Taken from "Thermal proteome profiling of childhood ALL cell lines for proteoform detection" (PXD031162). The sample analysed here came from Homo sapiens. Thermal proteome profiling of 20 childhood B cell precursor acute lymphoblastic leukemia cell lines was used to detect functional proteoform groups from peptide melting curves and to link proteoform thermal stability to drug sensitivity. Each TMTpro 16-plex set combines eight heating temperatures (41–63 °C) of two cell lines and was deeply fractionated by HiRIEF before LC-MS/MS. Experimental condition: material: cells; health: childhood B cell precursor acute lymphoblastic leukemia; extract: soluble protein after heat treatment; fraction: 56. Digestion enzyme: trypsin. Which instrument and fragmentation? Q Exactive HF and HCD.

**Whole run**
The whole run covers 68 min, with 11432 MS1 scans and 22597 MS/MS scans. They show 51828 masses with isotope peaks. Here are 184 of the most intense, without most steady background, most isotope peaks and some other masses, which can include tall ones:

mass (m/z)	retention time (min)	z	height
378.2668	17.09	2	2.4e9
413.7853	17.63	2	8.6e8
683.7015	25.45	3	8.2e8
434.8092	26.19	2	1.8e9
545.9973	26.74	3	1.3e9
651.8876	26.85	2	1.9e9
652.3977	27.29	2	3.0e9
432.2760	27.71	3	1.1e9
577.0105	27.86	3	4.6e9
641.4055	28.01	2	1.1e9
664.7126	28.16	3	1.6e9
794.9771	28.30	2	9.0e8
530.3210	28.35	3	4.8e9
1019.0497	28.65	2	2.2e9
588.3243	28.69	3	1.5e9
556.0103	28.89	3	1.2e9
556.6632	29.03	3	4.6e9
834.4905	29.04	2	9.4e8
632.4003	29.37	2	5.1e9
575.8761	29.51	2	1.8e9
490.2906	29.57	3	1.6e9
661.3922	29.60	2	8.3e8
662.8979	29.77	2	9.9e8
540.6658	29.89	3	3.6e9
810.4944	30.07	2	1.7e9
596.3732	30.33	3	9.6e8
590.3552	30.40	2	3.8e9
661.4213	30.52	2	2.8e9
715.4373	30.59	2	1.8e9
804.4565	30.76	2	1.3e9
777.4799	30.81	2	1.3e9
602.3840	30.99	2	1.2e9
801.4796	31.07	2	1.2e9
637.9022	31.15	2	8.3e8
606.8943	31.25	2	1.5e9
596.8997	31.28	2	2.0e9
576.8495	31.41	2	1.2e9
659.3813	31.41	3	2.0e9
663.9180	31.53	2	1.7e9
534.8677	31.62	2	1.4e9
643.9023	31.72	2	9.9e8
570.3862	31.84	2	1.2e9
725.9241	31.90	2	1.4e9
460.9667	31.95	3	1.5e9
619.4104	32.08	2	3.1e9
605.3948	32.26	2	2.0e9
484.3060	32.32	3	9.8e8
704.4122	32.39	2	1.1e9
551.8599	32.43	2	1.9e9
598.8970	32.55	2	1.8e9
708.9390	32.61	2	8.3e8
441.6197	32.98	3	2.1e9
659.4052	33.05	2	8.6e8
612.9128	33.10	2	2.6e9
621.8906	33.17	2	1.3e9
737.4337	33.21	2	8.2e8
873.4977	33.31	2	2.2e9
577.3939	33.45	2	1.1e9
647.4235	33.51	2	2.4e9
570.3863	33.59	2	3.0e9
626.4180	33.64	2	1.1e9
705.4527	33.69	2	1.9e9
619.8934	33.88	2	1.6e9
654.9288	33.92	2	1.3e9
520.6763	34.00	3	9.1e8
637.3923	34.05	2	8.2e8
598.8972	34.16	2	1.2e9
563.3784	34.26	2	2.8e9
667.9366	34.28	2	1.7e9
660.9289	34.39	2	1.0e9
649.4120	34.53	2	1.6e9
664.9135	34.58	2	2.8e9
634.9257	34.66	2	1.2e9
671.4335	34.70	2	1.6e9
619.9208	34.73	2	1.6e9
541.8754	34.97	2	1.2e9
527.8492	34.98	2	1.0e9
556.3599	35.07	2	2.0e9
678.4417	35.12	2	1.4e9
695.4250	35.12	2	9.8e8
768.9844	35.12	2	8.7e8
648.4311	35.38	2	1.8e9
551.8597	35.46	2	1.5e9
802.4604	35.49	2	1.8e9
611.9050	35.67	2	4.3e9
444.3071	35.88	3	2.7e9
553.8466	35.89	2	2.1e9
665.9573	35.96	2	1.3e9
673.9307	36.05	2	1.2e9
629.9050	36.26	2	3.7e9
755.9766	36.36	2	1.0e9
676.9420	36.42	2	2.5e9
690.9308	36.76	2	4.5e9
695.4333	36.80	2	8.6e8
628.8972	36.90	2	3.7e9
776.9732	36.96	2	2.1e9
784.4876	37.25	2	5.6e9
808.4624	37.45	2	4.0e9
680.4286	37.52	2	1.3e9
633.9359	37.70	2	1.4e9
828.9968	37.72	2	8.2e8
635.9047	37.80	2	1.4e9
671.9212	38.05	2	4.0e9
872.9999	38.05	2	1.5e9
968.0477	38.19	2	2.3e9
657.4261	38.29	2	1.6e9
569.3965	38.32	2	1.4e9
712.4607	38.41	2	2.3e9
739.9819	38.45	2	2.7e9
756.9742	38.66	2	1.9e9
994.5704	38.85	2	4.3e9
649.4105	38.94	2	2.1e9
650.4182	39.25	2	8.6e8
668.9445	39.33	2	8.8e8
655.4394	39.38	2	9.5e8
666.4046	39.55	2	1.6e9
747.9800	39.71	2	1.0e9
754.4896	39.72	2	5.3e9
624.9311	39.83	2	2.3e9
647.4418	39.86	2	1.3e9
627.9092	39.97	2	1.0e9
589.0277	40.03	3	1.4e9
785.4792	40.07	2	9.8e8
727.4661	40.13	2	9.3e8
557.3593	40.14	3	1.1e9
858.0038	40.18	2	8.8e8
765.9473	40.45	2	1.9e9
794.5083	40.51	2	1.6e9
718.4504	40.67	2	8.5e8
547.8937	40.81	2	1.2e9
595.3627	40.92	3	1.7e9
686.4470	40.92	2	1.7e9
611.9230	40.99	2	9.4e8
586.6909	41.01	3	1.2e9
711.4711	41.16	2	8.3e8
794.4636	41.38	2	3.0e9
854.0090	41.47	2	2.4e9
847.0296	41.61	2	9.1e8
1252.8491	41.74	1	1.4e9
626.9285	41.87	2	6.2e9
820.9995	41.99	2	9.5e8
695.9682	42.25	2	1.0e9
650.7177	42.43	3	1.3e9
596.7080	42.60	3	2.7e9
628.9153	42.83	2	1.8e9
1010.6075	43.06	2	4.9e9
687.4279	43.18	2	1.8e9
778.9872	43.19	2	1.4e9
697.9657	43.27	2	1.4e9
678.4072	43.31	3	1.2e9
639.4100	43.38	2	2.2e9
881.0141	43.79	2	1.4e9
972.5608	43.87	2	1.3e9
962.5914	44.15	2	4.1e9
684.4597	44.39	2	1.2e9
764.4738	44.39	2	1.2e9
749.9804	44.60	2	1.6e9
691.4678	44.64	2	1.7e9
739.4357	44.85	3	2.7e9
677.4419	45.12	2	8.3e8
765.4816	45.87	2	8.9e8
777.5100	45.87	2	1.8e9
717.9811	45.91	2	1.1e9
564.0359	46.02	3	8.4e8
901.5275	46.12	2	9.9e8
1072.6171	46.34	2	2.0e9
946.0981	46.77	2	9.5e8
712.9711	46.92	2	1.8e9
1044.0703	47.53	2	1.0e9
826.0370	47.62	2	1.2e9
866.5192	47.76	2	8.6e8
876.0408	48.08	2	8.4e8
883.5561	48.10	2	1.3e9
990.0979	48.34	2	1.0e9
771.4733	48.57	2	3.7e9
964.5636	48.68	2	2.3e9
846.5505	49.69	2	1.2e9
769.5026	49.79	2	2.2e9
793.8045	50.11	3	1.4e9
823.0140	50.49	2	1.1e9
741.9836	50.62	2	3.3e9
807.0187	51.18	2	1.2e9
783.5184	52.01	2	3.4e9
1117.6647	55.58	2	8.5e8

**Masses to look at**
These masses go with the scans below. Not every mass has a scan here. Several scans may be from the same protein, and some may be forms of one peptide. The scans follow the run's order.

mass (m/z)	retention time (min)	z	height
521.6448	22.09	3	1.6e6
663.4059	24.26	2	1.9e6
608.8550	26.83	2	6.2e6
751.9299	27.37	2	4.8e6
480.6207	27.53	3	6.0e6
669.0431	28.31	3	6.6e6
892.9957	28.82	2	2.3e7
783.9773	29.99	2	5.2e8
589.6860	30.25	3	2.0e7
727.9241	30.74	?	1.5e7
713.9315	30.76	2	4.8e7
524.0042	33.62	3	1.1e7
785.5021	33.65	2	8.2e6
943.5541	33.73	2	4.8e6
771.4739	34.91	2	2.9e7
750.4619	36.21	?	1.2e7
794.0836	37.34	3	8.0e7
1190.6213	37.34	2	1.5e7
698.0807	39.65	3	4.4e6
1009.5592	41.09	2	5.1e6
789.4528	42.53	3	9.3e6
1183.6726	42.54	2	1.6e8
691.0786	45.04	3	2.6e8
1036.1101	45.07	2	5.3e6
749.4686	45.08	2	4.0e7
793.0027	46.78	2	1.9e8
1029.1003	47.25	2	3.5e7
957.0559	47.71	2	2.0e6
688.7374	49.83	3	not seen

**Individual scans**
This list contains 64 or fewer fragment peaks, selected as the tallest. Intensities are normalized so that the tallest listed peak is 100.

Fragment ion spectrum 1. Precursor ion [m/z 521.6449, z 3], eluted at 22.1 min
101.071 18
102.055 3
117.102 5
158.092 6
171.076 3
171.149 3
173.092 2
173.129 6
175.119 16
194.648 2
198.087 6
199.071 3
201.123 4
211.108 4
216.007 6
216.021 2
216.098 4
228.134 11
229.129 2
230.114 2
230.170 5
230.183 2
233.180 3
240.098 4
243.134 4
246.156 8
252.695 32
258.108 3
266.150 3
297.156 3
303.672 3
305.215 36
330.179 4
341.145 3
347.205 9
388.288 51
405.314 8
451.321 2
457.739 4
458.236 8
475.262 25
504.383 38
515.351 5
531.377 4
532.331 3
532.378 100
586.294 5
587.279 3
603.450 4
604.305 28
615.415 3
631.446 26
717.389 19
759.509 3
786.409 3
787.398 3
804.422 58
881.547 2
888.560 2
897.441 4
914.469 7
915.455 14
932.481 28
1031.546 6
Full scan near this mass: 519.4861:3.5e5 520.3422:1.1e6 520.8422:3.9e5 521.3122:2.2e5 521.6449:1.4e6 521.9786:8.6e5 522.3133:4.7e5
Labelled peaks:
* 175.12 = y1
* 246.16 = y2
* 347.21 = y3
* 475.26 = y4
* 604.31 = y5
* 717.39 = y6
* 804.42 = y7
* 932.48 = y8
* 1031.55 = y9
* 532.38 = b2
* 631.45 = b3
* 759.51 = b4
* 158.09 = y1-NH3
* 229.13 = y2-NH3
* 330.18 = y3-NH3
* 458.24 = y4-NH3
* 586.29 = y5-H2O
* 587.28 = y5-NH3
* 786.41 = y7-H2O
* 787.40 = y7-NH3
* 914.47 = y8-H2O
* 915.46 = y8-NH3
* 457.74 = y8-H2O++
* 515.35 = b2-NH3
* 405.31 = a1
* 504.38 = a2
* 603.45 = a3
* 173.09 = internal TA
* 173.13 = internal SL-CO
* 198.09 = internal QS-H2O
* 201.12 = internal SL
* 216.10 = internal QS
* 228.13 = internal VQ
* 230.11 = internal QT
* 240.10 = internal EQ-H2O
* 243.13 = internal LE
* 258.11 = internal EQ
* 101.07 = immonium Q
* 102.06 = immonium E
* 305.22 = cleaved tag
Leading candidate: K[+304.2071]VVQSLEQTAR
Confidence in the match: weak, 55%
Runners-up: [+304.2071]-KVVQSLEQTAR - weak, 45%
Protein: Translin (TSN, Q15631)

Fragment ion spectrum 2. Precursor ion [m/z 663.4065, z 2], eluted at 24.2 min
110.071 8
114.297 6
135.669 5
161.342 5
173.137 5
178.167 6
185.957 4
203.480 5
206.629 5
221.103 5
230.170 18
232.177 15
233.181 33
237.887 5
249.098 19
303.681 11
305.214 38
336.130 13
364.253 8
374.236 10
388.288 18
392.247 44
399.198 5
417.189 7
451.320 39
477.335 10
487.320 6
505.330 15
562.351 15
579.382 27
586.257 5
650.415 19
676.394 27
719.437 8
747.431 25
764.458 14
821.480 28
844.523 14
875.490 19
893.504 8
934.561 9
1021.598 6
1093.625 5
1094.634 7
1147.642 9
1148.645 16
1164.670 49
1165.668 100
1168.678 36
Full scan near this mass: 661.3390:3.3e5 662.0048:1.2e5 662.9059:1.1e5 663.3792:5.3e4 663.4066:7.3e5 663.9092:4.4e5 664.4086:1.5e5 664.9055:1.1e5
Labelled peaks:
* 451.32 = y1
* 579.38 = y2
* 650.42 = y3
* 764.46 = y4
* 821.48 = y5
* 934.56 = y6
* 392.25 = b1
* 505.33 = b2
* 562.35 = b3
* 676.39 = b4
* 747.43 = b5
* 875.49 = b6
* 487.32 = b2-H2O
* 364.25 = a1
* 477.34 = a2
* 719.44 = a5
* 305.21 = cleaved tag
Leading candidate: [+304.2071]-SIGNAQK[+304.2071]
Confidence in the match: very strong, 99%
Runners-up: none close
Protein: PDZ and LIM domain protein 1 (PDLIM1, O00151)

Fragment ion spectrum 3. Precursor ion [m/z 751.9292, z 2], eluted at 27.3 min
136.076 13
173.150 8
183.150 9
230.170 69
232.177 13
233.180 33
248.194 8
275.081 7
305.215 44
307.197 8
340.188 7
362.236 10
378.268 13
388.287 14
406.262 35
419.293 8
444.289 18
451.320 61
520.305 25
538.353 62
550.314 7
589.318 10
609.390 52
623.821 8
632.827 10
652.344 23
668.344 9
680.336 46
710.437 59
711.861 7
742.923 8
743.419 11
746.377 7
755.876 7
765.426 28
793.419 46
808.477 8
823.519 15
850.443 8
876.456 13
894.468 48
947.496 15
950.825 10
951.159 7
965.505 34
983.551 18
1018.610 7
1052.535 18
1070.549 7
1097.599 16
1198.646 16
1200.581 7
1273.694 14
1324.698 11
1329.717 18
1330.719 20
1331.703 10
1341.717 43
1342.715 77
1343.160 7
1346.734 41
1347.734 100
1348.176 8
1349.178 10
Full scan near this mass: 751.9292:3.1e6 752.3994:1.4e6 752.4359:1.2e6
Labelled peaks:
* 451.32 = y1
* 538.35 = y2
* 609.39 = y3
* 710.44 = y4
* 823.52 = y5
* 983.55 = y6
* 1097.60 = y7
* 406.26 = b1
* 520.31 = b2
* 680.34 = b3
* 793.42 = b4
* 894.47 = b5
* 965.51 = b6
* 1052.54 = b7
* 876.46 = b5-H2O
* 947.50 = b6-H2O
* 378.27 = a1
* 652.34 = a3
* 765.43 = a4
* 742.92 = parent-H2O++
* 743.42 = parent-NH3++
* 275.08 = internal NC[+57.0215]
* 305.22 = cleaved tag
Leading candidate: [+304.2071]-TNC[+57.0215]LTASK[+304.2071]
Confidence in the match: very strong, 99%
Runners-up: none close
Protein: Malate dehydrogenase, cytoplasmic (MDH1, P40925)

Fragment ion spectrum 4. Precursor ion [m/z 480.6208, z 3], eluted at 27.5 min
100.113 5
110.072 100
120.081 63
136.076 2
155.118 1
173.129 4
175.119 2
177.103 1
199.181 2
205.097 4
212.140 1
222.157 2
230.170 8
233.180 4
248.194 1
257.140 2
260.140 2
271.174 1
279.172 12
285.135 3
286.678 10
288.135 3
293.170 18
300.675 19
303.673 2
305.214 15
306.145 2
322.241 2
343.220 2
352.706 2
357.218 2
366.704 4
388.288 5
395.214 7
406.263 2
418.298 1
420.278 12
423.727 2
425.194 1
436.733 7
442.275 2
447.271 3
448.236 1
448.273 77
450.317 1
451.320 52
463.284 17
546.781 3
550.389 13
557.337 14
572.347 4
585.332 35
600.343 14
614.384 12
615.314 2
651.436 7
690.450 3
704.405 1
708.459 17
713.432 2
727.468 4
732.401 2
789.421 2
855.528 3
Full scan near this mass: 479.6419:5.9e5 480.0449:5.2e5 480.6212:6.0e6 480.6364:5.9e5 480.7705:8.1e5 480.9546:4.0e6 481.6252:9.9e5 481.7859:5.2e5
Labelled peaks:
* 451.32 = y1
* 550.39 = y2
* 651.44 = y3
* 708.46 = y4
* 855.53 = y5
* 448.27 = b1
* 585.33 = b2
* 293.17 = b2++
* 732.40 = b3
* 366.70 = b3++
* 789.42 = b4
* 395.21 = b4++
* 690.45 = y4-H2O
* 436.73 = b5-H2O++
* 420.28 = a1
* 557.34 = a2
* 704.41 = a3
* 177.10 = internal FG-CO
* 205.10 = internal FG
* 257.14 = internal HF-CO
* 285.14 = internal HF
* 288.14 = internal FGT-H2O
* 306.15 = internal FGT
* 110.07 = immonium H
* 120.08 = immonium F
* 305.21 = cleaved tag
Leading candidate: [+304.2071]-E[+14.0157]HFGTVK[+304.2071]
Confidence in the match: strong, 90%
Runners-up: none close
Protein: Translin (TSN, Q15631)

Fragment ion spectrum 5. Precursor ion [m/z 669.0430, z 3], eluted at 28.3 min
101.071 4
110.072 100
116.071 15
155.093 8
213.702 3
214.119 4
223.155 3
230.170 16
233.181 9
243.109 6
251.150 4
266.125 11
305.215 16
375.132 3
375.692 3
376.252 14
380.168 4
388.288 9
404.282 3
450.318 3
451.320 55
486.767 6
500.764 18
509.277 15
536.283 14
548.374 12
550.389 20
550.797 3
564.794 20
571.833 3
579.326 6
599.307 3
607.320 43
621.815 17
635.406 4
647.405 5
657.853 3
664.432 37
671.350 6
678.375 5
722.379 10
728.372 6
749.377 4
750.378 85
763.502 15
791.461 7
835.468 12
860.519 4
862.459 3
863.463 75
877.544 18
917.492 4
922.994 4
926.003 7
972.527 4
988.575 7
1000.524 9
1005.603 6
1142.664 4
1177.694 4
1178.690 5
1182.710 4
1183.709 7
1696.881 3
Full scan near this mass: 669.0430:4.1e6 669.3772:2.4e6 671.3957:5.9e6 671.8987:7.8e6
Labelled peaks:
* 451.32 = y1
* 550.39 = y2
* 664.43 = y3
* 763.50 = y4
* 877.54 = y5
* 1005.60 = y6
* 1142.66 = y7
* 571.83 = y7++
* 376.25 = b1
* 536.28 = b2
* 607.32 = b3
* 750.38 = b4
* 863.46 = b5
* 1000.52 = b6
* 500.76 = b6++
* 564.79 = b7++
* 621.82 = b8++
* 671.35 = b9++
* 728.37 = b10++
* 647.41 = y3-NH3
* 860.52 = y5-NH3
* 988.58 = y6-NH3
* 579.33 = a3
* 722.38 = a4
* 835.47 = a5
* 972.53 = a6
* 214.12 = internal NV
* 223.16 = internal LH-CO
* 243.11 = internal QN
* 251.15 = internal LH
* 266.13 = internal HQ
* 375.13 = internal C[+57.0215]AE[+14.0157]
* 380.17 = internal HQN
* 101.07 = immonium Q
* 110.07 = immonium H
* 305.22 = cleaved tag
Leading candidate: [+304.2071]-AC[+57.0215]AE[+14.0157]LHQNVNVK[+304.2071]
Confidence in the match: strong, 90%
Runners-up: none close
Protein: Vacuolar protein sorting-associated protein 35 (VPS35, Q96QK1)

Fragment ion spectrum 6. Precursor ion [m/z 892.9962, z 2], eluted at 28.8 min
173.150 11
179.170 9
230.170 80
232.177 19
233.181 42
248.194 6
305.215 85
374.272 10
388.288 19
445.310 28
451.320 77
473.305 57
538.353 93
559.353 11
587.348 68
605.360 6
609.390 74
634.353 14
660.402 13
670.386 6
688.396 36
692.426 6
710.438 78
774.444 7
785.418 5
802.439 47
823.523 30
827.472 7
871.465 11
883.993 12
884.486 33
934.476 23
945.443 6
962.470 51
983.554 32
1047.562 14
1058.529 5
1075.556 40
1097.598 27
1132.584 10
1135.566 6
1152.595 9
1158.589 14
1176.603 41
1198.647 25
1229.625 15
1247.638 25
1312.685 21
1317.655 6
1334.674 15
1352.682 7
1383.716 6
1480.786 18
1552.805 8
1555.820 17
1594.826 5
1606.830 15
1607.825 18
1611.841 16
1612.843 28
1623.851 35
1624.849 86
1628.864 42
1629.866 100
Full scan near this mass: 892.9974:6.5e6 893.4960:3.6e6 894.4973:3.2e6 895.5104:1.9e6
Relative to scan 3, this peptide measures about 282.13 Da heavier. The peaks in common include scan 3's y1, y2, y3, y4, y5, y6 and y7. Shifted by that mass: scan 3's b1 to 688.40 (b4 here), b2 to 802.44 (b5 here), b3 to 962.47 (b6 here), b4 to 1075.56 (b7 here), b5 to 1176.60 (b8 here).
Labelled peaks:
* 451.32 = y1
* 538.35 = y2
* 609.39 = y3
* 710.44 = y4
* 823.52 = y5
* 983.55 = y6
* 1097.60 = y7
* 1198.65 = y8
* 1312.69 = y9
* 1383.72 = y10
* 473.31 = b2
* 587.35 = b3
* 688.40 = b4
* 802.44 = b5
* 962.47 = b6
* 1075.56 = b7
* 1176.60 = b8
* 1247.64 = b9
* 1334.67 = b10
* 692.43 = y4-H2O
* 670.39 = b4-H2O
* 785.42 = b5-NH3
* 945.44 = b6-NH3
* 1058.53 = b7-NH3
* 1158.59 = b8-H2O
* 1229.63 = b9-H2O
* 1317.66 = b10-NH3
* 374.27 = a1
* 445.31 = a2
* 559.35 = a3
* 660.40 = a4
* 774.44 = a5
* 934.48 = a6
* 1047.56 = a7
* 883.99 = parent-H2O++
* 884.49 = parent-NH3++
* 305.22 = cleaved tag
Leading candidate: [+304.2071]-PANTNC[+57.0215]LTASK[+304.2071]
Confidence in the match: very strong, 99%
Runners-up: none close
Protein: Malate dehydrogenase, cytoplasmic (MDH1, P40925)

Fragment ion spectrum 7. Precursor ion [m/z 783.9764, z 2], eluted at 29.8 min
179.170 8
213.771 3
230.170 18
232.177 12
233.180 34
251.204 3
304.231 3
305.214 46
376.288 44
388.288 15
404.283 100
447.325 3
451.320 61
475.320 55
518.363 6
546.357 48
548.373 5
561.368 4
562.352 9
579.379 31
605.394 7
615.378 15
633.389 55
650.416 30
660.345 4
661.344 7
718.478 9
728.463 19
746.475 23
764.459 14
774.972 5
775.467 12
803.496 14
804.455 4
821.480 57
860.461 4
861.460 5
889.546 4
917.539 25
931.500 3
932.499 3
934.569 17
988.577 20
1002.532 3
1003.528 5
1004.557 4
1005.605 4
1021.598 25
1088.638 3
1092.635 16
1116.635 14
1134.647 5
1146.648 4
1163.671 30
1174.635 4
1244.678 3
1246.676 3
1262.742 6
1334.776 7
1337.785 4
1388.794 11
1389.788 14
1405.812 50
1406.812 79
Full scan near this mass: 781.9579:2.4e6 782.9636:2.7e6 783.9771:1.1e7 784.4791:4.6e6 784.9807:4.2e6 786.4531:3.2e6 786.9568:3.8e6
Against scan 2, this peptide measures about 241.14 Da heavier. Recurring here: that scan's y1, y2, y3, y4, y5 and y6. Moved by the same mass: scan 2's b1 to 633.39 (b4 here), b2 to 746.48 (b5 here), b3 to 803.50 (b6 here), b4 to 917.54 (b7 here), b5 to 988.58 (b8 here).
Labelled peaks:
* 451.32 = y1
* 579.38 = y2
* 650.42 = y3
* 764.46 = y4
* 821.48 = y5
* 934.57 = y6
* 1021.60 = y7
* 1092.64 = y8
* 1163.67 = y9
* 404.28 = b1
* 475.32 = b2
* 546.36 = b3
* 633.39 = b4
* 746.48 = b5
* 803.50 = b6
* 917.54 = b7
* 988.58 = b8
* 1116.64 = b9
* 561.37 = y2-H2O
* 562.35 = y2-NH3
* 804.46 = y5-NH3
* 1146.65 = y9-NH3
* 615.38 = b4-H2O
* 728.46 = b5-H2O
* 376.29 = a1
* 447.33 = a2
* 518.36 = a3
* 605.39 = a4
* 718.48 = a5
* 889.55 = a7
* 1088.64 = a9
* 774.97 = parent-H2O++
* 775.47 = parent-NH3++
* 305.21 = cleaved tag
Leading candidate: [+304.2071]-VAASIGNAQK[+304.2071]
Confidence in the match: very strong, 99%
Runners-up: none close
Protein: PDZ and LIM domain protein 1 (PDLIM1, O00151)

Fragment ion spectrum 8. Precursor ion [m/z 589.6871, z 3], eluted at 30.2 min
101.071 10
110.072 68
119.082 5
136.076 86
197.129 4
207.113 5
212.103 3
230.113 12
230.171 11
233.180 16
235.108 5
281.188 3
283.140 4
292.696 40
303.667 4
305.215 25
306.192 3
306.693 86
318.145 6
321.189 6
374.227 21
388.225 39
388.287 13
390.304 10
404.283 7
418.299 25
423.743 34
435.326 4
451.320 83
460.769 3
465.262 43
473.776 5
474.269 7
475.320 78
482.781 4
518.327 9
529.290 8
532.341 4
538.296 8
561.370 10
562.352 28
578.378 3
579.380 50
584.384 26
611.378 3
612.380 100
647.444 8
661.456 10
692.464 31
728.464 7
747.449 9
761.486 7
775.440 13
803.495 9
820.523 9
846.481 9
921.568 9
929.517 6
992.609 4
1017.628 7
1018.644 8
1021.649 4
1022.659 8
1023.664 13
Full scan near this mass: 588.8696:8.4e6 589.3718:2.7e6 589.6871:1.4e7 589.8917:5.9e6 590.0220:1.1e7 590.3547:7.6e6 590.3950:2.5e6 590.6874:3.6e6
Labelled peaks:
* 451.32 = y1
* 579.38 = y2
* 692.46 = y3
* 820.52 = y4
* 921.57 = y5
* 992.61 = y6
* 418.30 = b1
* 475.32 = b2
* 612.38 = b3
* 306.69 = b3++
* 775.44 = b4
* 388.23 = b4++
* 846.48 = b5
* 423.74 = b5++
* 474.27 = b6++
* 538.30 = b7++
* 561.37 = y2-H2O
* 562.35 = y2-NH3
* 803.50 = y4-NH3
* 929.52 = b6-H2O
* 465.26 = b6-H2O++
* 529.29 = b7-H2O++
* 390.30 = a1
* 584.38 = a3
* 747.45 = a4
* 207.11 = internal YA-CO
* 212.10 = internal TQ-H2O
* 230.11 = internal TQ
* 235.11 = internal YA
* 101.07 = immonium Q
* 110.07 = immonium H
* 136.08 = immonium Y
* 305.22 = cleaved tag
Leading candidate: [+304.2071]-LGHYATQLQK[+304.2071]
Confidence in the match: very strong, 99%
Runners-up: none close
Protein: Signal transducer and activator of transcription 5A (STAT5A, P42229)

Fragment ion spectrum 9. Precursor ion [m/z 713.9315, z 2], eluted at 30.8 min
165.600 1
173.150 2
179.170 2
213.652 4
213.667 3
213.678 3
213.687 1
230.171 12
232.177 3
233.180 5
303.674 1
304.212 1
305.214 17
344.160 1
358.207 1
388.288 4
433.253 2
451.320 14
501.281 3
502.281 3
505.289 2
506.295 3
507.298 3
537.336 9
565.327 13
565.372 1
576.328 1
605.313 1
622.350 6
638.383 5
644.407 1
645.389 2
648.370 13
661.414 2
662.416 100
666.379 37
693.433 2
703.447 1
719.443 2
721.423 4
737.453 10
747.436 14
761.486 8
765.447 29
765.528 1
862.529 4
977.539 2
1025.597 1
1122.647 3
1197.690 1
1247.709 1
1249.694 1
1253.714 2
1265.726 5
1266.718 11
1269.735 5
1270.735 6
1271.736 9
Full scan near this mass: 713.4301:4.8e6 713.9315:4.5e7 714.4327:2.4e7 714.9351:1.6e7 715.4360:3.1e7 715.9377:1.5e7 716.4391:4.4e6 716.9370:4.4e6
Labelled peaks:
* 451.32 = y1
* 662.42 = y3
* 761.49 = y4
* 862.53 = y5
* 1025.60 = y6
* 565.33 = b2
* 666.38 = b3
* 765.45 = b4
* 644.41 = y3-H2O
* 645.39 = y3-NH3
* 648.37 = b3-H2O
* 747.44 = b4-H2O
* 537.34 = a2
* 638.38 = a3
* 737.45 = a4
* 305.21 = cleaved tag
Leading candidate: [+304.2071]-PYTVPNK[+304.2071]
Confidence in the match: very strong, 99%
Runners-up: none close
Protein: Proteasome subunit beta type-7 (PSMB7, Q99436)

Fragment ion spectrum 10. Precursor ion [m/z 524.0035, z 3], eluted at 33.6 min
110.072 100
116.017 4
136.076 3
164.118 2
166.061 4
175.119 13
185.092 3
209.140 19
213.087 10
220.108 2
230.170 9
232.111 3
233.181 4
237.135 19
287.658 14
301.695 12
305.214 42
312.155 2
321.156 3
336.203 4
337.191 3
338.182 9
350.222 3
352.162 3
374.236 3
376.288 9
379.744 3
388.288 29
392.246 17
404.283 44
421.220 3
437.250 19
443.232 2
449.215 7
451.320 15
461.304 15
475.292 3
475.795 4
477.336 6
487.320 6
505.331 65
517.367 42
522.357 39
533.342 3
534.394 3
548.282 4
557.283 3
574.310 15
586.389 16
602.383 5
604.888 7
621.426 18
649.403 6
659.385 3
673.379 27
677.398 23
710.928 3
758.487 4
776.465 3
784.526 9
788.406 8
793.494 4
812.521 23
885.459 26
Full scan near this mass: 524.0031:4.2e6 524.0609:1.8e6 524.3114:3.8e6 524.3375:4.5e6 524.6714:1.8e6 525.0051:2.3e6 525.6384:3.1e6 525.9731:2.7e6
Labelled peaks:
* 451.32 = y1
* 522.36 = y2
* 621.43 = y3
* 758.49 = y4
* 379.74 = y4++
* 533.34 = y7++
* 392.25 = b1
* 505.33 = b2
* 602.38 = b3
* 812.52 = b5
* 475.29 = b6++
* 487.32 = b2-H2O
* 477.34 = a2
* 784.53 = a5
* 110.07 = immonium H
* 305.21 = cleaved tag
* 475.80 = b6++ isotope
Leading candidate: [+304.2071]-SLPPLHVAK[+304.2071]
Confidence in the match: very strong, 99%
Runners-up: none close
Protein: Dynactin subunit 1 (DCTN1, Q14203)

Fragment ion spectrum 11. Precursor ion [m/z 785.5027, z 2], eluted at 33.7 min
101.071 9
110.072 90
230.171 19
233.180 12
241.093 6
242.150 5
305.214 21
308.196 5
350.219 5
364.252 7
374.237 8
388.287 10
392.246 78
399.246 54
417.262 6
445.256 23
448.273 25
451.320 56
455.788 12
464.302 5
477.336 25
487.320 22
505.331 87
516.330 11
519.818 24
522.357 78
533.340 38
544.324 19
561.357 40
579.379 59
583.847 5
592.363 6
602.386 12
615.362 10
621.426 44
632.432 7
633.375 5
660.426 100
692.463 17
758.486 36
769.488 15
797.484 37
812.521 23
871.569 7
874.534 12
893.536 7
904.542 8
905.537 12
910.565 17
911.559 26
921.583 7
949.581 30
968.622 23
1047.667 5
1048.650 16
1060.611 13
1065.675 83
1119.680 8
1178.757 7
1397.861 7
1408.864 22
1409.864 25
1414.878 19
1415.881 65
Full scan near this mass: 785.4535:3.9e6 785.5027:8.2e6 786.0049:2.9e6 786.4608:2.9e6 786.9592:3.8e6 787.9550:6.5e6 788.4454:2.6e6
The same neutral mass as scan 10, at another charge and at about the same time. Recurring here: that scan's b2, b3, b5, y1, y2, y3, y4 and y7++.
Labelled peaks:
* 451.32 = y1
* 522.36 = y2
* 621.43 = y3
* 758.49 = y4
* 871.57 = y5
* 968.62 = y6
* 1065.68 = y7
* 533.34 = y7++
* 1178.76 = y8
* 392.25 = b1
* 505.33 = b2
* 602.39 = b3
* 812.52 = b5
* 949.58 = b6
* 1048.65 = b7
* 1119.68 = b8
* 487.32 = b2-H2O
* 364.25 = a1
* 477.34 = a2
* 921.58 = a6
* 308.20 = internal LPP
* 350.22 = internal LHV
* 445.26 = internal PPLH
* 544.32 = internal PPLHV
* 615.36 = internal PPLHVA
* 110.07 = immonium H
* 305.21 = cleaved tag
Leading candidate: [+304.2071]-SLPPLHVAK[+304.2071]
Confidence in the match: very strong, 99%
Runners-up: none close
Protein: Dynactin subunit 1 (DCTN1, Q14203)

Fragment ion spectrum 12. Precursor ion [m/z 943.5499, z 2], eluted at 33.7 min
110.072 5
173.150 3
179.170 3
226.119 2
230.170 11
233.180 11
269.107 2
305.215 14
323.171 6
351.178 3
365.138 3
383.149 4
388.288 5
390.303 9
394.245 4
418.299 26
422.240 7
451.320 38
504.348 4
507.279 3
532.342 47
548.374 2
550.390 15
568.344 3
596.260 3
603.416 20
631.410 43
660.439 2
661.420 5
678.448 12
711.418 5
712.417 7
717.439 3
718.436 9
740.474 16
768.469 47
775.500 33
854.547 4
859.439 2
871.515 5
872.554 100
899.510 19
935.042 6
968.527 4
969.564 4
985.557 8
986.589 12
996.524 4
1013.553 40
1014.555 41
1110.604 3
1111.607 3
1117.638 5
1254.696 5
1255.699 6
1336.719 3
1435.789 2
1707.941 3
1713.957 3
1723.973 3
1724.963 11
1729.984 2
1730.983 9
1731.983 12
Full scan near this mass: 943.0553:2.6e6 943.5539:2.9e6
Labelled peaks:
* 451.32 = y1
* 550.39 = y2
* 678.45 = y3
* 775.50 = y4
* 872.55 = y5
* 986.59 = y6
* 1117.64 = y7
* 1254.70 = y8
* 418.30 = b1
* 532.34 = b2
* 631.41 = b3
* 768.47 = b4
* 899.51 = b5
* 1013.55 = b6
* 507.28 = b6++
* 1110.60 = b7
* 660.44 = y3-H2O
* 661.42 = y3-NH3
* 969.56 = y6-NH3
* 996.52 = b6-NH3
* 390.30 = a1
* 504.35 = a2
* 603.42 = a3
* 740.47 = a4
* 871.52 = a5
* 985.56 = a6
* 226.12 = internal PQ
* 269.11 = internal HM
* 323.17 = internal PPQ
* 351.18 = internal NVH
* 383.15 = internal HMN
* 422.24 = internal PPQV
* 110.07 = immonium H
* 305.22 = cleaved tag
* 1014.56 = b6 isotope
* 1111.61 = b7 isotope
* 1255.70 = y8 isotope
Leading candidate: [+304.2071]-LNVHMNPPQVK[+304.2071] as its M+1 isotope
Confidence in the match: strong, 90%
Runners-up: none close
Protein: Signal transducer and activator of transcription 5A (STAT5A, P42229) (or a close relative)

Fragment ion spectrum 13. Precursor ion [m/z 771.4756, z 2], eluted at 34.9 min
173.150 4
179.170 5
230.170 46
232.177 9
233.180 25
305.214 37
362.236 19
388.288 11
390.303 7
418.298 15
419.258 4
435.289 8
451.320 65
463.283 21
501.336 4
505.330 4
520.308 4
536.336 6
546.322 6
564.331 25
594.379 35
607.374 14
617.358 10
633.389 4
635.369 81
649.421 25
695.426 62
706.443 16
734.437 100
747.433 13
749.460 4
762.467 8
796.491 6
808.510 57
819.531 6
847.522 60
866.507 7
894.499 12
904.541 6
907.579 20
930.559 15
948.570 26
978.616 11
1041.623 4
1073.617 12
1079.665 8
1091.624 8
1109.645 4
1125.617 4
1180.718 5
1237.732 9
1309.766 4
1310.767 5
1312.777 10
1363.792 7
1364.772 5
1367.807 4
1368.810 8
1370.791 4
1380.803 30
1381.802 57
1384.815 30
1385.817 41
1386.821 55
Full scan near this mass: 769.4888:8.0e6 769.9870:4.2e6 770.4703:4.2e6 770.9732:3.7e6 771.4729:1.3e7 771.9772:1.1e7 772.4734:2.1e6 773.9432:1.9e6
Labelled peaks:
* 451.32 = y1
* 594.38 = y2
* 695.43 = y3
* 808.51 = y4
* 907.58 = y5
* 978.62 = y6
* 1079.67 = y7
* 1180.72 = y8
* 362.24 = b1
* 463.28 = b2
* 564.33 = b3
* 635.37 = b4
* 734.44 = b5
* 847.52 = b6
* 948.57 = b7
* 1091.62 = b8
* 546.32 = b3-H2O
* 617.36 = b4-H2O
* 930.56 = b7-H2O
* 1073.62 = b8-H2O
* 435.29 = a2
* 536.34 = a3
* 607.37 = a4
* 706.44 = a5
* 819.53 = a6
* 762.47 = parent-H2O++
* 305.21 = cleaved tag
Leading candidate: [+304.2071]-GTTAVLTE[+14.0157]K[+304.2071]
Confidence in the match: strong, 90%
Runners-up: none close
Protein: Proteasome subunit beta type-7 (PSMB7, Q99436)

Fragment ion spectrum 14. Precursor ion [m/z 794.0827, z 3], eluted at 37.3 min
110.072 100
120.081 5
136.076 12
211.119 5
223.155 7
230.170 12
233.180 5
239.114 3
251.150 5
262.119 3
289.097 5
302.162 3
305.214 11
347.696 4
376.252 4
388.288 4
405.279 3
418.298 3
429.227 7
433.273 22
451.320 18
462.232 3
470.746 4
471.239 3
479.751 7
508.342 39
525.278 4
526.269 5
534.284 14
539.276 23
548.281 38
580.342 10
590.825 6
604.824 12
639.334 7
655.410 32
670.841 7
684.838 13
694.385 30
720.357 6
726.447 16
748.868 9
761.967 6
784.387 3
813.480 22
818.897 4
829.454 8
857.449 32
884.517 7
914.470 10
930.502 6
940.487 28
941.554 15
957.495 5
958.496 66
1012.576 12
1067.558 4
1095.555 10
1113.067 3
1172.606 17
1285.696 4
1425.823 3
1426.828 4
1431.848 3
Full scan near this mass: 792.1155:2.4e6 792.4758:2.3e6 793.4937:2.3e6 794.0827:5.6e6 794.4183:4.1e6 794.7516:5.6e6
Labelled peaks:
* 451.32 = y1
* 508.34 = y2
* 655.41 = y3
* 726.45 = y4
* 813.48 = y5
* 884.52 = y6
* 1012.58 = y8
* 1172.61 = y9
* 1285.70 = y10
* 433.27 = b1
* 580.34 = b2
* 694.39 = b3
* 857.45 = b4
* 958.50 = b5
* 1095.56 = b6
* 548.28 = b6++
* 604.82 = b7++
* 684.84 = b8++
* 720.36 = b9++
* 748.87 = b10++
* 784.39 = b11++
* 940.49 = b5-H2O
* 539.28 = b6-H2O++
* 818.90 = b12-H2O++
* 405.28 = a1
* 829.45 = a4
* 930.50 = a5
* 1067.56 = a6
* 211.12 = internal TH-CO
* 223.16 = internal HI-CO
* 239.11 = internal TH
* 251.15 = internal HI
* 262.12 = internal FN
* 289.10 = internal C[+57.0215]AG
* 110.07 = immonium H
* 120.08 = immonium F
* 136.08 = immonium Y
* 305.21 = cleaved tag
Leading candidate: [+304.2071]-QFNYTHIC[+57.0215]AGASAFGK[+304.2071]
Confidence in the match: very strong, 99%
Runners-up: none close
Protein: Electron transfer flavoprotein subunit alpha, mitochondrial (ETFA, P13804)

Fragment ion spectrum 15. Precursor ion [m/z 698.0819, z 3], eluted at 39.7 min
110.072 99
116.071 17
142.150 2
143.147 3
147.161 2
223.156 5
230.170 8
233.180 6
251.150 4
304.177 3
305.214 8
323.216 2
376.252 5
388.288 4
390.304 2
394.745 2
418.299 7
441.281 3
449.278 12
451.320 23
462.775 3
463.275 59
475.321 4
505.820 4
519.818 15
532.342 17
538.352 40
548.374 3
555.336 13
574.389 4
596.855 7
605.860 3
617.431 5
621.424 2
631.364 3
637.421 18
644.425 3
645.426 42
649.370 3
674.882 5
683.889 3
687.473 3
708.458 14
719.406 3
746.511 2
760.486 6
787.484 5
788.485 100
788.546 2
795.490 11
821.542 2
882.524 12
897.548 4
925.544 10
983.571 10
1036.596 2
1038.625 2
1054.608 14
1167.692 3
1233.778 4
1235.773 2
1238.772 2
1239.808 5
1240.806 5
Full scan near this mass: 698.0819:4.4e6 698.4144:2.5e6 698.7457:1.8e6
Labelled peaks:
* 451.32 = y1
* 538.35 = y2
* 637.42 = y3
* 708.46 = y4
* 795.49 = y5
* 882.52 = y6
* 983.57 = y7
* 1054.61 = y8
* 1167.69 = y9
* 418.30 = b1
* 532.34 = b2
* 645.43 = b3
* 788.49 = b4
* 925.54 = b5
* 463.28 = b5++
* 1038.63 = b6
* 519.82 = b6++
* 555.34 = b7++
* 605.86 = b8++
* 649.37 = b9++
* 1036.60 = y8-H2O
* 596.86 = b8-H2O++
* 683.89 = b10-H2O++
* 719.41 = b11-H2O++
* 390.30 = a1
* 617.43 = a3
* 760.49 = a4
* 897.55 = a5
* 223.16 = internal HI-CO
* 251.15 = internal HI
* 110.07 = immonium H
* 305.21 = cleaved tag
Leading candidate: [+304.2071]-LNLE[+14.0157]HIATSSAVSK[+304.2071]
Confidence in the match: strong, 90%
Runners-up: none close
Protein: Vacuolar protein sorting-associated protein 35 (VPS35, Q96QK1)

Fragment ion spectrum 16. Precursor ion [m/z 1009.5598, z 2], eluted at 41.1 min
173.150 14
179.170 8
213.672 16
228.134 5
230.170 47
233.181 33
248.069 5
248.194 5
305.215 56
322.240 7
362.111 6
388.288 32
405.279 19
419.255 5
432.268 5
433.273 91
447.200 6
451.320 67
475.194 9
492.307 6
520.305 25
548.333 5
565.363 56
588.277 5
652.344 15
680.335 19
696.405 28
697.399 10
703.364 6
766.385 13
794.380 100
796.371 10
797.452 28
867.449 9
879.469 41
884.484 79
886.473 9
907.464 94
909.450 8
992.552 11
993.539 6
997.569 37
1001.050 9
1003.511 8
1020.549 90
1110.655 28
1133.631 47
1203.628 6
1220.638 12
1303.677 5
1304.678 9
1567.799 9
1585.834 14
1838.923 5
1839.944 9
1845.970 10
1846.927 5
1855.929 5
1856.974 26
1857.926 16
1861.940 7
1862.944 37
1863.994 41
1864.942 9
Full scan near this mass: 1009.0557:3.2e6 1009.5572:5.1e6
Labelled peaks:
* 451.32 = y1
* 565.36 = y2
* 696.41 = y3
* 797.45 = y4
* 884.48 = y5
* 997.57 = y6
* 1110.66 = y7
* 433.27 = b1
* 520.31 = b2
* 680.34 = b3
* 794.38 = b4
* 907.46 = b5
* 1020.55 = b6
* 1133.63 = b7
* 548.33 = y2-NH3
* 1203.63 = b8-NH3
* 1304.68 = b9-NH3
* 405.28 = a1
* 492.31 = a2
* 652.34 = a3
* 766.39 = a4
* 879.47 = a5
* 992.55 = a6
* 228.13 = internal NI
* 248.07 = internal SC[+57.0215]
* 362.11 = internal SC[+57.0215]N
* 475.19 = internal SC[+57.0215]NI
* 305.22 = cleaved tag
Leading candidate: [+304.2071]-QSC[+57.0215]NILISTMNK[+304.2071] as its M+1 isotope
Confidence in the match: very strong, 99%
Runners-up: none close
Protein: Dynactin subunit 1 (DCTN1, Q14203)

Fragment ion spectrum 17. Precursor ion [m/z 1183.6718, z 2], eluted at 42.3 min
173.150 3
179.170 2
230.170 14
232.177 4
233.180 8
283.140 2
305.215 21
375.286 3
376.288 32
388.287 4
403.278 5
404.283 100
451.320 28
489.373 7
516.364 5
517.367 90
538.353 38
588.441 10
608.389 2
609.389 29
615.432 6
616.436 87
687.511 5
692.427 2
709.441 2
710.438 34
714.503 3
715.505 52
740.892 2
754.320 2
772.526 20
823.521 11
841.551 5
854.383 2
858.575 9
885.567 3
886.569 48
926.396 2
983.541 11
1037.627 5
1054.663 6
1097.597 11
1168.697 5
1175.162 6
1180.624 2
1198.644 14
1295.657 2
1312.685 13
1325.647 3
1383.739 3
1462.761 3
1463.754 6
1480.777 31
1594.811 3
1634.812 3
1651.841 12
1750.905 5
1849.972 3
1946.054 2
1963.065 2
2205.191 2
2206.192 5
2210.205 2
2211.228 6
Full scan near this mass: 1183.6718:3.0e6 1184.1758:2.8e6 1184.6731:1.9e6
Compared with scan 6, this peptide measures about 581.35 Da heavier. Shared peaks include scan 6's y1, y2, y3, y4, y5, y7, y8 and y9. Shifted by that mass: that scan's b2 to 1054.66 (b8 here), b3 to 1168.70 (b9 here).
Labelled peaks:
* 451.32 = y1
* 538.35 = y2
* 609.39 = y3
* 710.44 = y4
* 823.52 = y5
* 1097.60 = y7
* 1198.64 = y8
* 1312.69 = y9
* 1480.78 = y11
* 740.89 = y11++
* 1594.81 = y12
* 1651.84 = y13
* 1750.91 = y14
* 1849.97 = y15
* 1963.07 = y16
* 404.28 = b1
* 517.37 = b2
* 616.44 = b3
* 715.51 = b4
* 772.53 = b5
* 886.57 = b6
* 1054.66 = b8
* 1168.70 = b9
* 692.43 = y4-H2O
* 1180.62 = y8-H2O
* 1295.66 = y9-NH3
* 1462.76 = y11-H2O
* 1463.75 = y11-NH3
* 1634.81 = y13-NH3
* 1037.63 = b8-NH3
* 376.29 = a1
* 489.37 = a2
* 588.44 = a3
* 687.51 = a4
* 858.58 = a6
* 1175.16 = parent-NH3++
* 283.14 = internal NPA
* 305.22 = cleaved tag
Leading candidate: [+304.2071]-VIVVGNPANTNC[+57.0215]LTASK[+304.2071]
Confidence in the match: very strong, 99%
Runners-up: none close
Protein: Malate dehydrogenase, cytoplasmic (MDH1, P40925)

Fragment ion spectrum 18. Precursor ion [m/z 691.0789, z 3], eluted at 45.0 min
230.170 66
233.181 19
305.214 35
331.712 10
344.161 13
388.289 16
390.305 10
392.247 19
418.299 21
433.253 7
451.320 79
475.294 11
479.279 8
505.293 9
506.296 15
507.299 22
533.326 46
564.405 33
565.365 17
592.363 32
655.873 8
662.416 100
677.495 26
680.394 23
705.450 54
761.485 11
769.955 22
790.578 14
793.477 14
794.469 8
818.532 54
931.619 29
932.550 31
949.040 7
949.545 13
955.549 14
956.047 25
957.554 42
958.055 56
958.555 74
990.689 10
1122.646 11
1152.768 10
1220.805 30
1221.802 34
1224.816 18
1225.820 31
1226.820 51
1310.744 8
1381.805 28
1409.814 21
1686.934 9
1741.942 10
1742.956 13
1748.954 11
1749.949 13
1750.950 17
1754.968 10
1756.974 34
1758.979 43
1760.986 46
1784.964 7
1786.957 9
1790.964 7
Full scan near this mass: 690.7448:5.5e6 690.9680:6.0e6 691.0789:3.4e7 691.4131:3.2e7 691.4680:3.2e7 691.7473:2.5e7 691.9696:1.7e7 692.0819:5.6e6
Compared with scan 9, this peptide measures about 644.37 Da heavier. The peaks in common include scan 9's y1, y3 and y4. Shifted by that mass: scan 9's b3 to 1310.74 (b8 here), b4 to 1409.81 (b9 here).
Labelled peaks:
* 451.32 = y1
* 565.37 = y2
* 662.42 = y3
* 331.71 = y3++
* 761.49 = y4
* 1122.65 = y7
* 769.96 = y10++
* 418.30 = b1
* 533.33 = b2
* 680.39 = b3
* 793.48 = b4
* 475.29 = b5++
* 1310.74 = b8
* 655.87 = b8++
* 1409.81 = b9
* 932.55 = b5-NH3
* 390.31 = a1
* 305.21 = cleaved tag
Leading candidate: [+304.2071]-LDFLRPYTVPNK[+304.2071]
Confidence in the match: very strong, 99%
Runners-up: none close
Protein: Proteasome subunit beta type-7 (PSMB7, Q99436)

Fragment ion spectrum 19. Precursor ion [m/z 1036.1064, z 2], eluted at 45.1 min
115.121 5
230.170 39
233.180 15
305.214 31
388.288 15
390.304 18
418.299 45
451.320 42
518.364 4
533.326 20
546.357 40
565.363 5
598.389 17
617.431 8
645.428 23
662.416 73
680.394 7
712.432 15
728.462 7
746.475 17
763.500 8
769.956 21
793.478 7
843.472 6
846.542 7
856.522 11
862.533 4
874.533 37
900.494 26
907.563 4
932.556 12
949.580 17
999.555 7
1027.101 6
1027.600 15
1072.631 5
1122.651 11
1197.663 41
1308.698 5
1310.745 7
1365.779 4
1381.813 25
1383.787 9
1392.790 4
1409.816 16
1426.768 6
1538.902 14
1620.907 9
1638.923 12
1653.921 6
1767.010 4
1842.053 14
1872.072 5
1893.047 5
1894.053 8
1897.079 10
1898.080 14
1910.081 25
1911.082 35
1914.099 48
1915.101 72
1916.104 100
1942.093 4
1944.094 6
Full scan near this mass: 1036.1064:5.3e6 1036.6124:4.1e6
Same neutral mass as scan 18, in a different charge state and at about the same time. The peaks in common include scan 18's b4, b8, b9, y1, y2, y3, y7 and y10++.
Labelled peaks:
* 451.32 = y1
* 565.36 = y2
* 662.42 = y3
* 862.53 = y5
* 1122.65 = y7
* 1538.90 = y10
* 769.96 = y10++
* 1653.92 = y11
* 418.30 = b1
* 533.33 = b2
* 680.39 = b3
* 793.48 = b4
* 949.58 = b5
* 1310.75 = b8
* 1409.82 = b9
* 1620.91 = b11
* 932.56 = b5-NH3
* 1392.79 = b9-NH3
* 390.30 = a1
* 1381.81 = a9
* 1027.10 = parent-H2O++
* 1027.60 = parent-NH3++
* 305.21 = cleaved tag
Leading candidate: [+304.2071]-LDFLRPYTVPNK[+304.2071]
Confidence in the match: strong, 90%
Runners-up: none close
Protein: Proteasome subunit beta type-7 (PSMB7, Q99436)

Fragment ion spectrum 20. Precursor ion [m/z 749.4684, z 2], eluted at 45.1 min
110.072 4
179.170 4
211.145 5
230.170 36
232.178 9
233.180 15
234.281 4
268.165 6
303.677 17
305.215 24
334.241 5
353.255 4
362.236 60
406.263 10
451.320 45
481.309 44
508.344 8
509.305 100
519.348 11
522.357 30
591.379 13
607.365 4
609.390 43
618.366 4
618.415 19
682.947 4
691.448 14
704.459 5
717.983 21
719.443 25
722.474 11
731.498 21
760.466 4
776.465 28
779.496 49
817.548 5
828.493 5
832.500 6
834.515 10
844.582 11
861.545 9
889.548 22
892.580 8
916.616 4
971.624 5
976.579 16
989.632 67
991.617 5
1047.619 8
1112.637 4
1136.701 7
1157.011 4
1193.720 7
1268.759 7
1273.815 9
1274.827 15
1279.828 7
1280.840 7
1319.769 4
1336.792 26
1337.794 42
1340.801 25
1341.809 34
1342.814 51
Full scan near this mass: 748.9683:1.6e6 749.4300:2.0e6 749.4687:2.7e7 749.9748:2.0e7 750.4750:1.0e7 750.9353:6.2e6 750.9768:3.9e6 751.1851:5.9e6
Labelled peaks:
* 451.32 = y1
* 522.36 = y2
* 609.39 = y3
* 722.47 = y4
* 779.50 = y5
* 892.58 = y6
* 989.63 = y7
* 1136.70 = y8
* 362.24 = b1
* 509.31 = b2
* 719.44 = b4
* 776.47 = b5
* 889.55 = b6
* 976.58 = b7
* 1047.62 = b8
* 591.38 = y3-H2O
* 704.46 = y4-H2O
* 971.62 = y7-H2O
* 334.24 = a1
* 481.31 = a2
* 691.45 = a4
* 211.15 = internal PL
* 268.17 = internal PLG
* 305.22 = cleaved tag
Leading candidate: [+304.2071]-GFPLGLSAK[+304.2071]
Confidence in the match: very strong, 99%
Runners-up: none close
Protein: SLAIN motif-containing protein 2 (SLAIN2, Q9P270)

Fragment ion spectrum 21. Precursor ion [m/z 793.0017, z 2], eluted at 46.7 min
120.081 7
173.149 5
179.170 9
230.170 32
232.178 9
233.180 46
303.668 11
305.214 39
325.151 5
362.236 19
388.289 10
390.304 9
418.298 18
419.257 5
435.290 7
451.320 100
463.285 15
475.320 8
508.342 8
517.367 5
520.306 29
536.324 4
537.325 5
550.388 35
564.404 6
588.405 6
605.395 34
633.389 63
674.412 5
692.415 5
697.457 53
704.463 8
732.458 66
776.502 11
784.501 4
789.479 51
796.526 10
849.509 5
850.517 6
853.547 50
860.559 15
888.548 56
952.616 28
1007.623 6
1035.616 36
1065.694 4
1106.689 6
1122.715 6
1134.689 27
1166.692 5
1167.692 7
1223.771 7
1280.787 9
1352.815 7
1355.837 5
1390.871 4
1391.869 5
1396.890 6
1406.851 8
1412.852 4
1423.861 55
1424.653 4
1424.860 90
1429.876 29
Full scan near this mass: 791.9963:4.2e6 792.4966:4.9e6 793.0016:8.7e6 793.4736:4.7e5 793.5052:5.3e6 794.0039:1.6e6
Labelled peaks:
* 451.32 = y1
* 550.39 = y2
* 697.46 = y3
* 796.53 = y4
* 853.55 = y5
* 952.62 = y6
* 1065.69 = y7
* 1122.72 = y8
* 1223.77 = y9
* 362.24 = b1
* 463.29 = b2
* 520.31 = b3
* 633.39 = b4
* 732.46 = b5
* 789.48 = b6
* 888.55 = b7
* 1035.62 = b8
* 1134.69 = b9
* 435.29 = a2
* 605.40 = a4
* 704.46 = a5
* 1007.62 = a8
* 1106.69 = a9
* 120.08 = immonium F
* 305.21 = cleaved tag
Leading candidate: [+304.2071]-GTGIVGVFVK[+304.2071]
Confidence in the match: very strong, 99%
Runners-up: none close
Protein: PDZ and LIM domain protein 1 (PDLIM1, O00151)

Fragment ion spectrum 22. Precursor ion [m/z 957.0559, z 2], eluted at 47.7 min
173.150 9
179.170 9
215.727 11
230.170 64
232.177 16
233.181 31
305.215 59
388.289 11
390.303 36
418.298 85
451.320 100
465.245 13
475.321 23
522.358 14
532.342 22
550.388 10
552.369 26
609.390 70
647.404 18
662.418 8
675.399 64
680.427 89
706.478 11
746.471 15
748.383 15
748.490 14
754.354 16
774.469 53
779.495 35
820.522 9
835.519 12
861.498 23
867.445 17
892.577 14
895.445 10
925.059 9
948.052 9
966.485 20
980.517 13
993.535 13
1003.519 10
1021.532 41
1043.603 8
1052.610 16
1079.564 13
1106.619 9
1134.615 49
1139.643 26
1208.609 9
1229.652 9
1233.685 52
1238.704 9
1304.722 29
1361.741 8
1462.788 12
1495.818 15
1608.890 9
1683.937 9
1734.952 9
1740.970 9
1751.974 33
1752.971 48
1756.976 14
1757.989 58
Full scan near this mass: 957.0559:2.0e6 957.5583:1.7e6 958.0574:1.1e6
Labelled peaks:
* 451.32 = y1
* 552.37 = y2
* 609.39 = y3
* 680.43 = y4
* 779.50 = y5
* 892.58 = y6
* 1052.61 = y7
* 1139.64 = y8
* 1238.70 = y9
* 1495.82 = y12
* 418.30 = b1
* 475.32 = b2
* 532.34 = b3
* 675.40 = b4
* 774.47 = b5
* 861.50 = b6
* 1021.53 = b7
* 1134.62 = b8
* 1233.69 = b9
* 1304.72 = b10
* 1361.74 = b11
* 1462.79 = b12
* 662.42 = y4-H2O
* 1003.52 = b7-H2O
* 390.30 = a1
* 647.40 = a4
* 746.47 = a5
* 993.54 = a7
* 1106.62 = a8
* 948.05 = parent-H2O++
* 305.22 = cleaved tag
Leading candidate: [+304.2071]-LGGE[+14.0157]VSC[+57.0215]LVAGTK[+304.2071]
Confidence in the match: strong, 90%
Runners-up: none close
Protein: Electron transfer flavoprotein subunit alpha, mitochondrial (ETFA, P13804)

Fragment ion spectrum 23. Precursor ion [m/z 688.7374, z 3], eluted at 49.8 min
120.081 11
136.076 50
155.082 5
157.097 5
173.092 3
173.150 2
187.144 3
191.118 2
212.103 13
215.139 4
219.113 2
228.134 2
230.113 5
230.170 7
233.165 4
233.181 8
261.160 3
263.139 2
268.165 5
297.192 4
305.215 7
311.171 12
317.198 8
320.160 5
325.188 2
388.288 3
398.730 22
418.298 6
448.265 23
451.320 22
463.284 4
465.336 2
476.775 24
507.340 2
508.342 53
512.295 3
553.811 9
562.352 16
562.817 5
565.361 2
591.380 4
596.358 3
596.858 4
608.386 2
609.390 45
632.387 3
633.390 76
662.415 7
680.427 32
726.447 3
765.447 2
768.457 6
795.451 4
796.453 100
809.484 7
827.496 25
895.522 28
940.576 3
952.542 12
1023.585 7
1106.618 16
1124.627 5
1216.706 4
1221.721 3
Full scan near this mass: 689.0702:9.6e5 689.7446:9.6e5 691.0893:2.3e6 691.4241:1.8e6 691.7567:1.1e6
Labelled peaks:
* 451.32 = y1
* 508.34 = y2
* 609.39 = y3
* 680.43 = y4
* 827.50 = y5
* 940.58 = y6
* 463.28 = b2
* 562.35 = b3
* 633.39 = b4
* 796.45 = b5
* 895.52 = b6
* 952.54 = b7
* 1023.59 = b8
* 1124.63 = b9
* 591.38 = y3-H2O
* 662.42 = y4-H2O
* 809.48 = y5-H2O
* 1106.62 = b9-H2O
* 768.46 = a5
* 155.08 = internal AT-H2O
* 157.10 = internal VG
* 173.09 = internal AT
* 187.14 = internal TL-CO
* 191.12 = internal FA-CO
* 212.10 = internal GAT-H2O
* 215.14 = internal TL
* 219.11 = internal FA
* 228.13 = internal VGA
* 230.11 = internal GAT
* 233.17 = internal LF-CO
* 261.16 = internal LF
* 263.14 = internal YV
* 320.16 = internal YVG
* 120.08 = immonium F
* 136.08 = immonium Y
* 305.22 = cleaved tag
Leading candidate: [+304.2071]-GTVAYVGATLFATGK[+304.2071]
Confidence in the match: very strong, 99%
Runners-up: none close
Protein: Dynactin subunit 1 (DCTN1, Q14203)

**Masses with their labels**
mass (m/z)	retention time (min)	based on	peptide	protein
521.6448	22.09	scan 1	K[+304.2071]VVQSLEQTAR (site uncertain)	TSN
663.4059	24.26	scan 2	[+304.2071]-SIGNAQK[+304.2071]	PDLIM1
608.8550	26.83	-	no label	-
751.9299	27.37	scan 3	[+304.2071]-TNC[+57.0215]LTASK[+304.2071]	MDH1
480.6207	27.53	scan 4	[+304.2071]-E[+14.0157]HFGTVK[+304.2071]	TSN
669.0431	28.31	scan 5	[+304.2071]-AC[+57.0215]AE[+14.0157]LHQNVNVK[+304.2071]	VPS35
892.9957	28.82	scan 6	[+304.2071]-PANTNC[+57.0215]LTASK[+304.2071]	MDH1
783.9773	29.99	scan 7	[+304.2071]-VAASIGNAQK[+304.2071]	PDLIM1
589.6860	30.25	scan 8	[+304.2071]-LGHYATQLQK[+304.2071]	STAT5A
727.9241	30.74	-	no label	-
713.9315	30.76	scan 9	[+304.2071]-PYTVPNK[+304.2071]	PSMB7
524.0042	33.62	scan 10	[+304.2071]-SLPPLHVAK[+304.2071]	DCTN1
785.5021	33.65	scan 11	[+304.2071]-SLPPLHVAK[+304.2071]	DCTN1
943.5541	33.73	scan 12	[+304.2071]-LNVHMNPPQVK[+304.2071] as its M+1 isotope	STAT5A (or a close relative)
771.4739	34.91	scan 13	[+304.2071]-GTTAVLTE[+14.0157]K[+304.2071]	PSMB7
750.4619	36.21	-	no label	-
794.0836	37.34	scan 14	[+304.2071]-QFNYTHIC[+57.0215]AGASAFGK[+304.2071]	ETFA
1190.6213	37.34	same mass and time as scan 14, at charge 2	[+304.2071]-QFNYTHIC[+57.0215]AGASAFGK[+304.2071]	ETFA
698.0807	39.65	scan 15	[+304.2071]-LNLE[+14.0157]HIATSSAVSK[+304.2071]	VPS35
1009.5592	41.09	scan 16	[+304.2071]-QSC[+57.0215]NILISTMNK[+304.2071] as its M+1 isotope	DCTN1
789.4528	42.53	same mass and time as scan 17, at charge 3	[+304.2071]-VIVVGNPANTNC[+57.0215]LTASK[+304.2071]	MDH1
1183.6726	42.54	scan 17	[+304.2071]-VIVVGNPANTNC[+57.0215]LTASK[+304.2071]	MDH1
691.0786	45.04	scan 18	[+304.2071]-LDFLRPYTVPNK[+304.2071]	PSMB7
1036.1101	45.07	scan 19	[+304.2071]-LDFLRPYTVPNK[+304.2071]	PSMB7
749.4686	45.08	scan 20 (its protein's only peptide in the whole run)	[+304.2071]-GFPLGLSAK[+304.2071]	SLAIN2 (rests on one peptide)
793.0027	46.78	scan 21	[+304.2071]-GTGIVGVFVK[+304.2071]	PDLIM1
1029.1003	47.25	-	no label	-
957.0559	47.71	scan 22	[+304.2071]-LGGE[+14.0157]VSC[+57.0215]LVAGTK[+304.2071]	ETFA
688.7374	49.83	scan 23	[+304.2071]-GTVAYVGATLFATGK[+304.2071]	DCTN1

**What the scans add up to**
- Scans 1 and 4: 2 peptides of Translin (TSN, Q15631). These scans cover residues 26-36 and 63-69 of its 228 residues.
- Scans 2, 7 and 21: 3 peptides of PDZ and LIM domain protein 1 (PDLIM1, O00151). These scans cover residues 247-256 and 264-273 of its 329 residues.
- Scans 3, 6 and 17: 3 peptides of Malate dehydrogenase, cytoplasmic (MDH1, P40925). These scans cover residues 126-142 of its 334 residues.
- Scans 5 and 15: 2 peptides of Vacuolar protein sorting-associated protein 35 (VPS35, Q96QK1). These scans cover residues 285-296 and 383-396 of its 796 residues.
- Scans 8 and 12: 2 peptides of Signal transducer and activator of transcription 5A (STAT5A, P42229). These scans cover residues 87-96 and 360-370 of its 794 residues. 1 of the peptides could also come from a close relative.
- Scans 9, 13, 18 and 19: 3 peptides of Proteasome subunit beta type-7 (PSMB7, Q99436). These scans cover residues 226-237 and 250-258 of its 277 residues.
- Scans 10, 11, 16 and 23: 3 peptides of Dynactin subunit 1 (DCTN1, Q14203). These scans cover residues 42-56, 891-902 and 1125-1133 of its 1278 residues.
- Scans 14 and 22: 2 peptides of Electron transfer flavoprotein subunit alpha, mitochondrial (ETFA, P13804). These scans cover residues 47-59 and 102-117 of its 333 residues.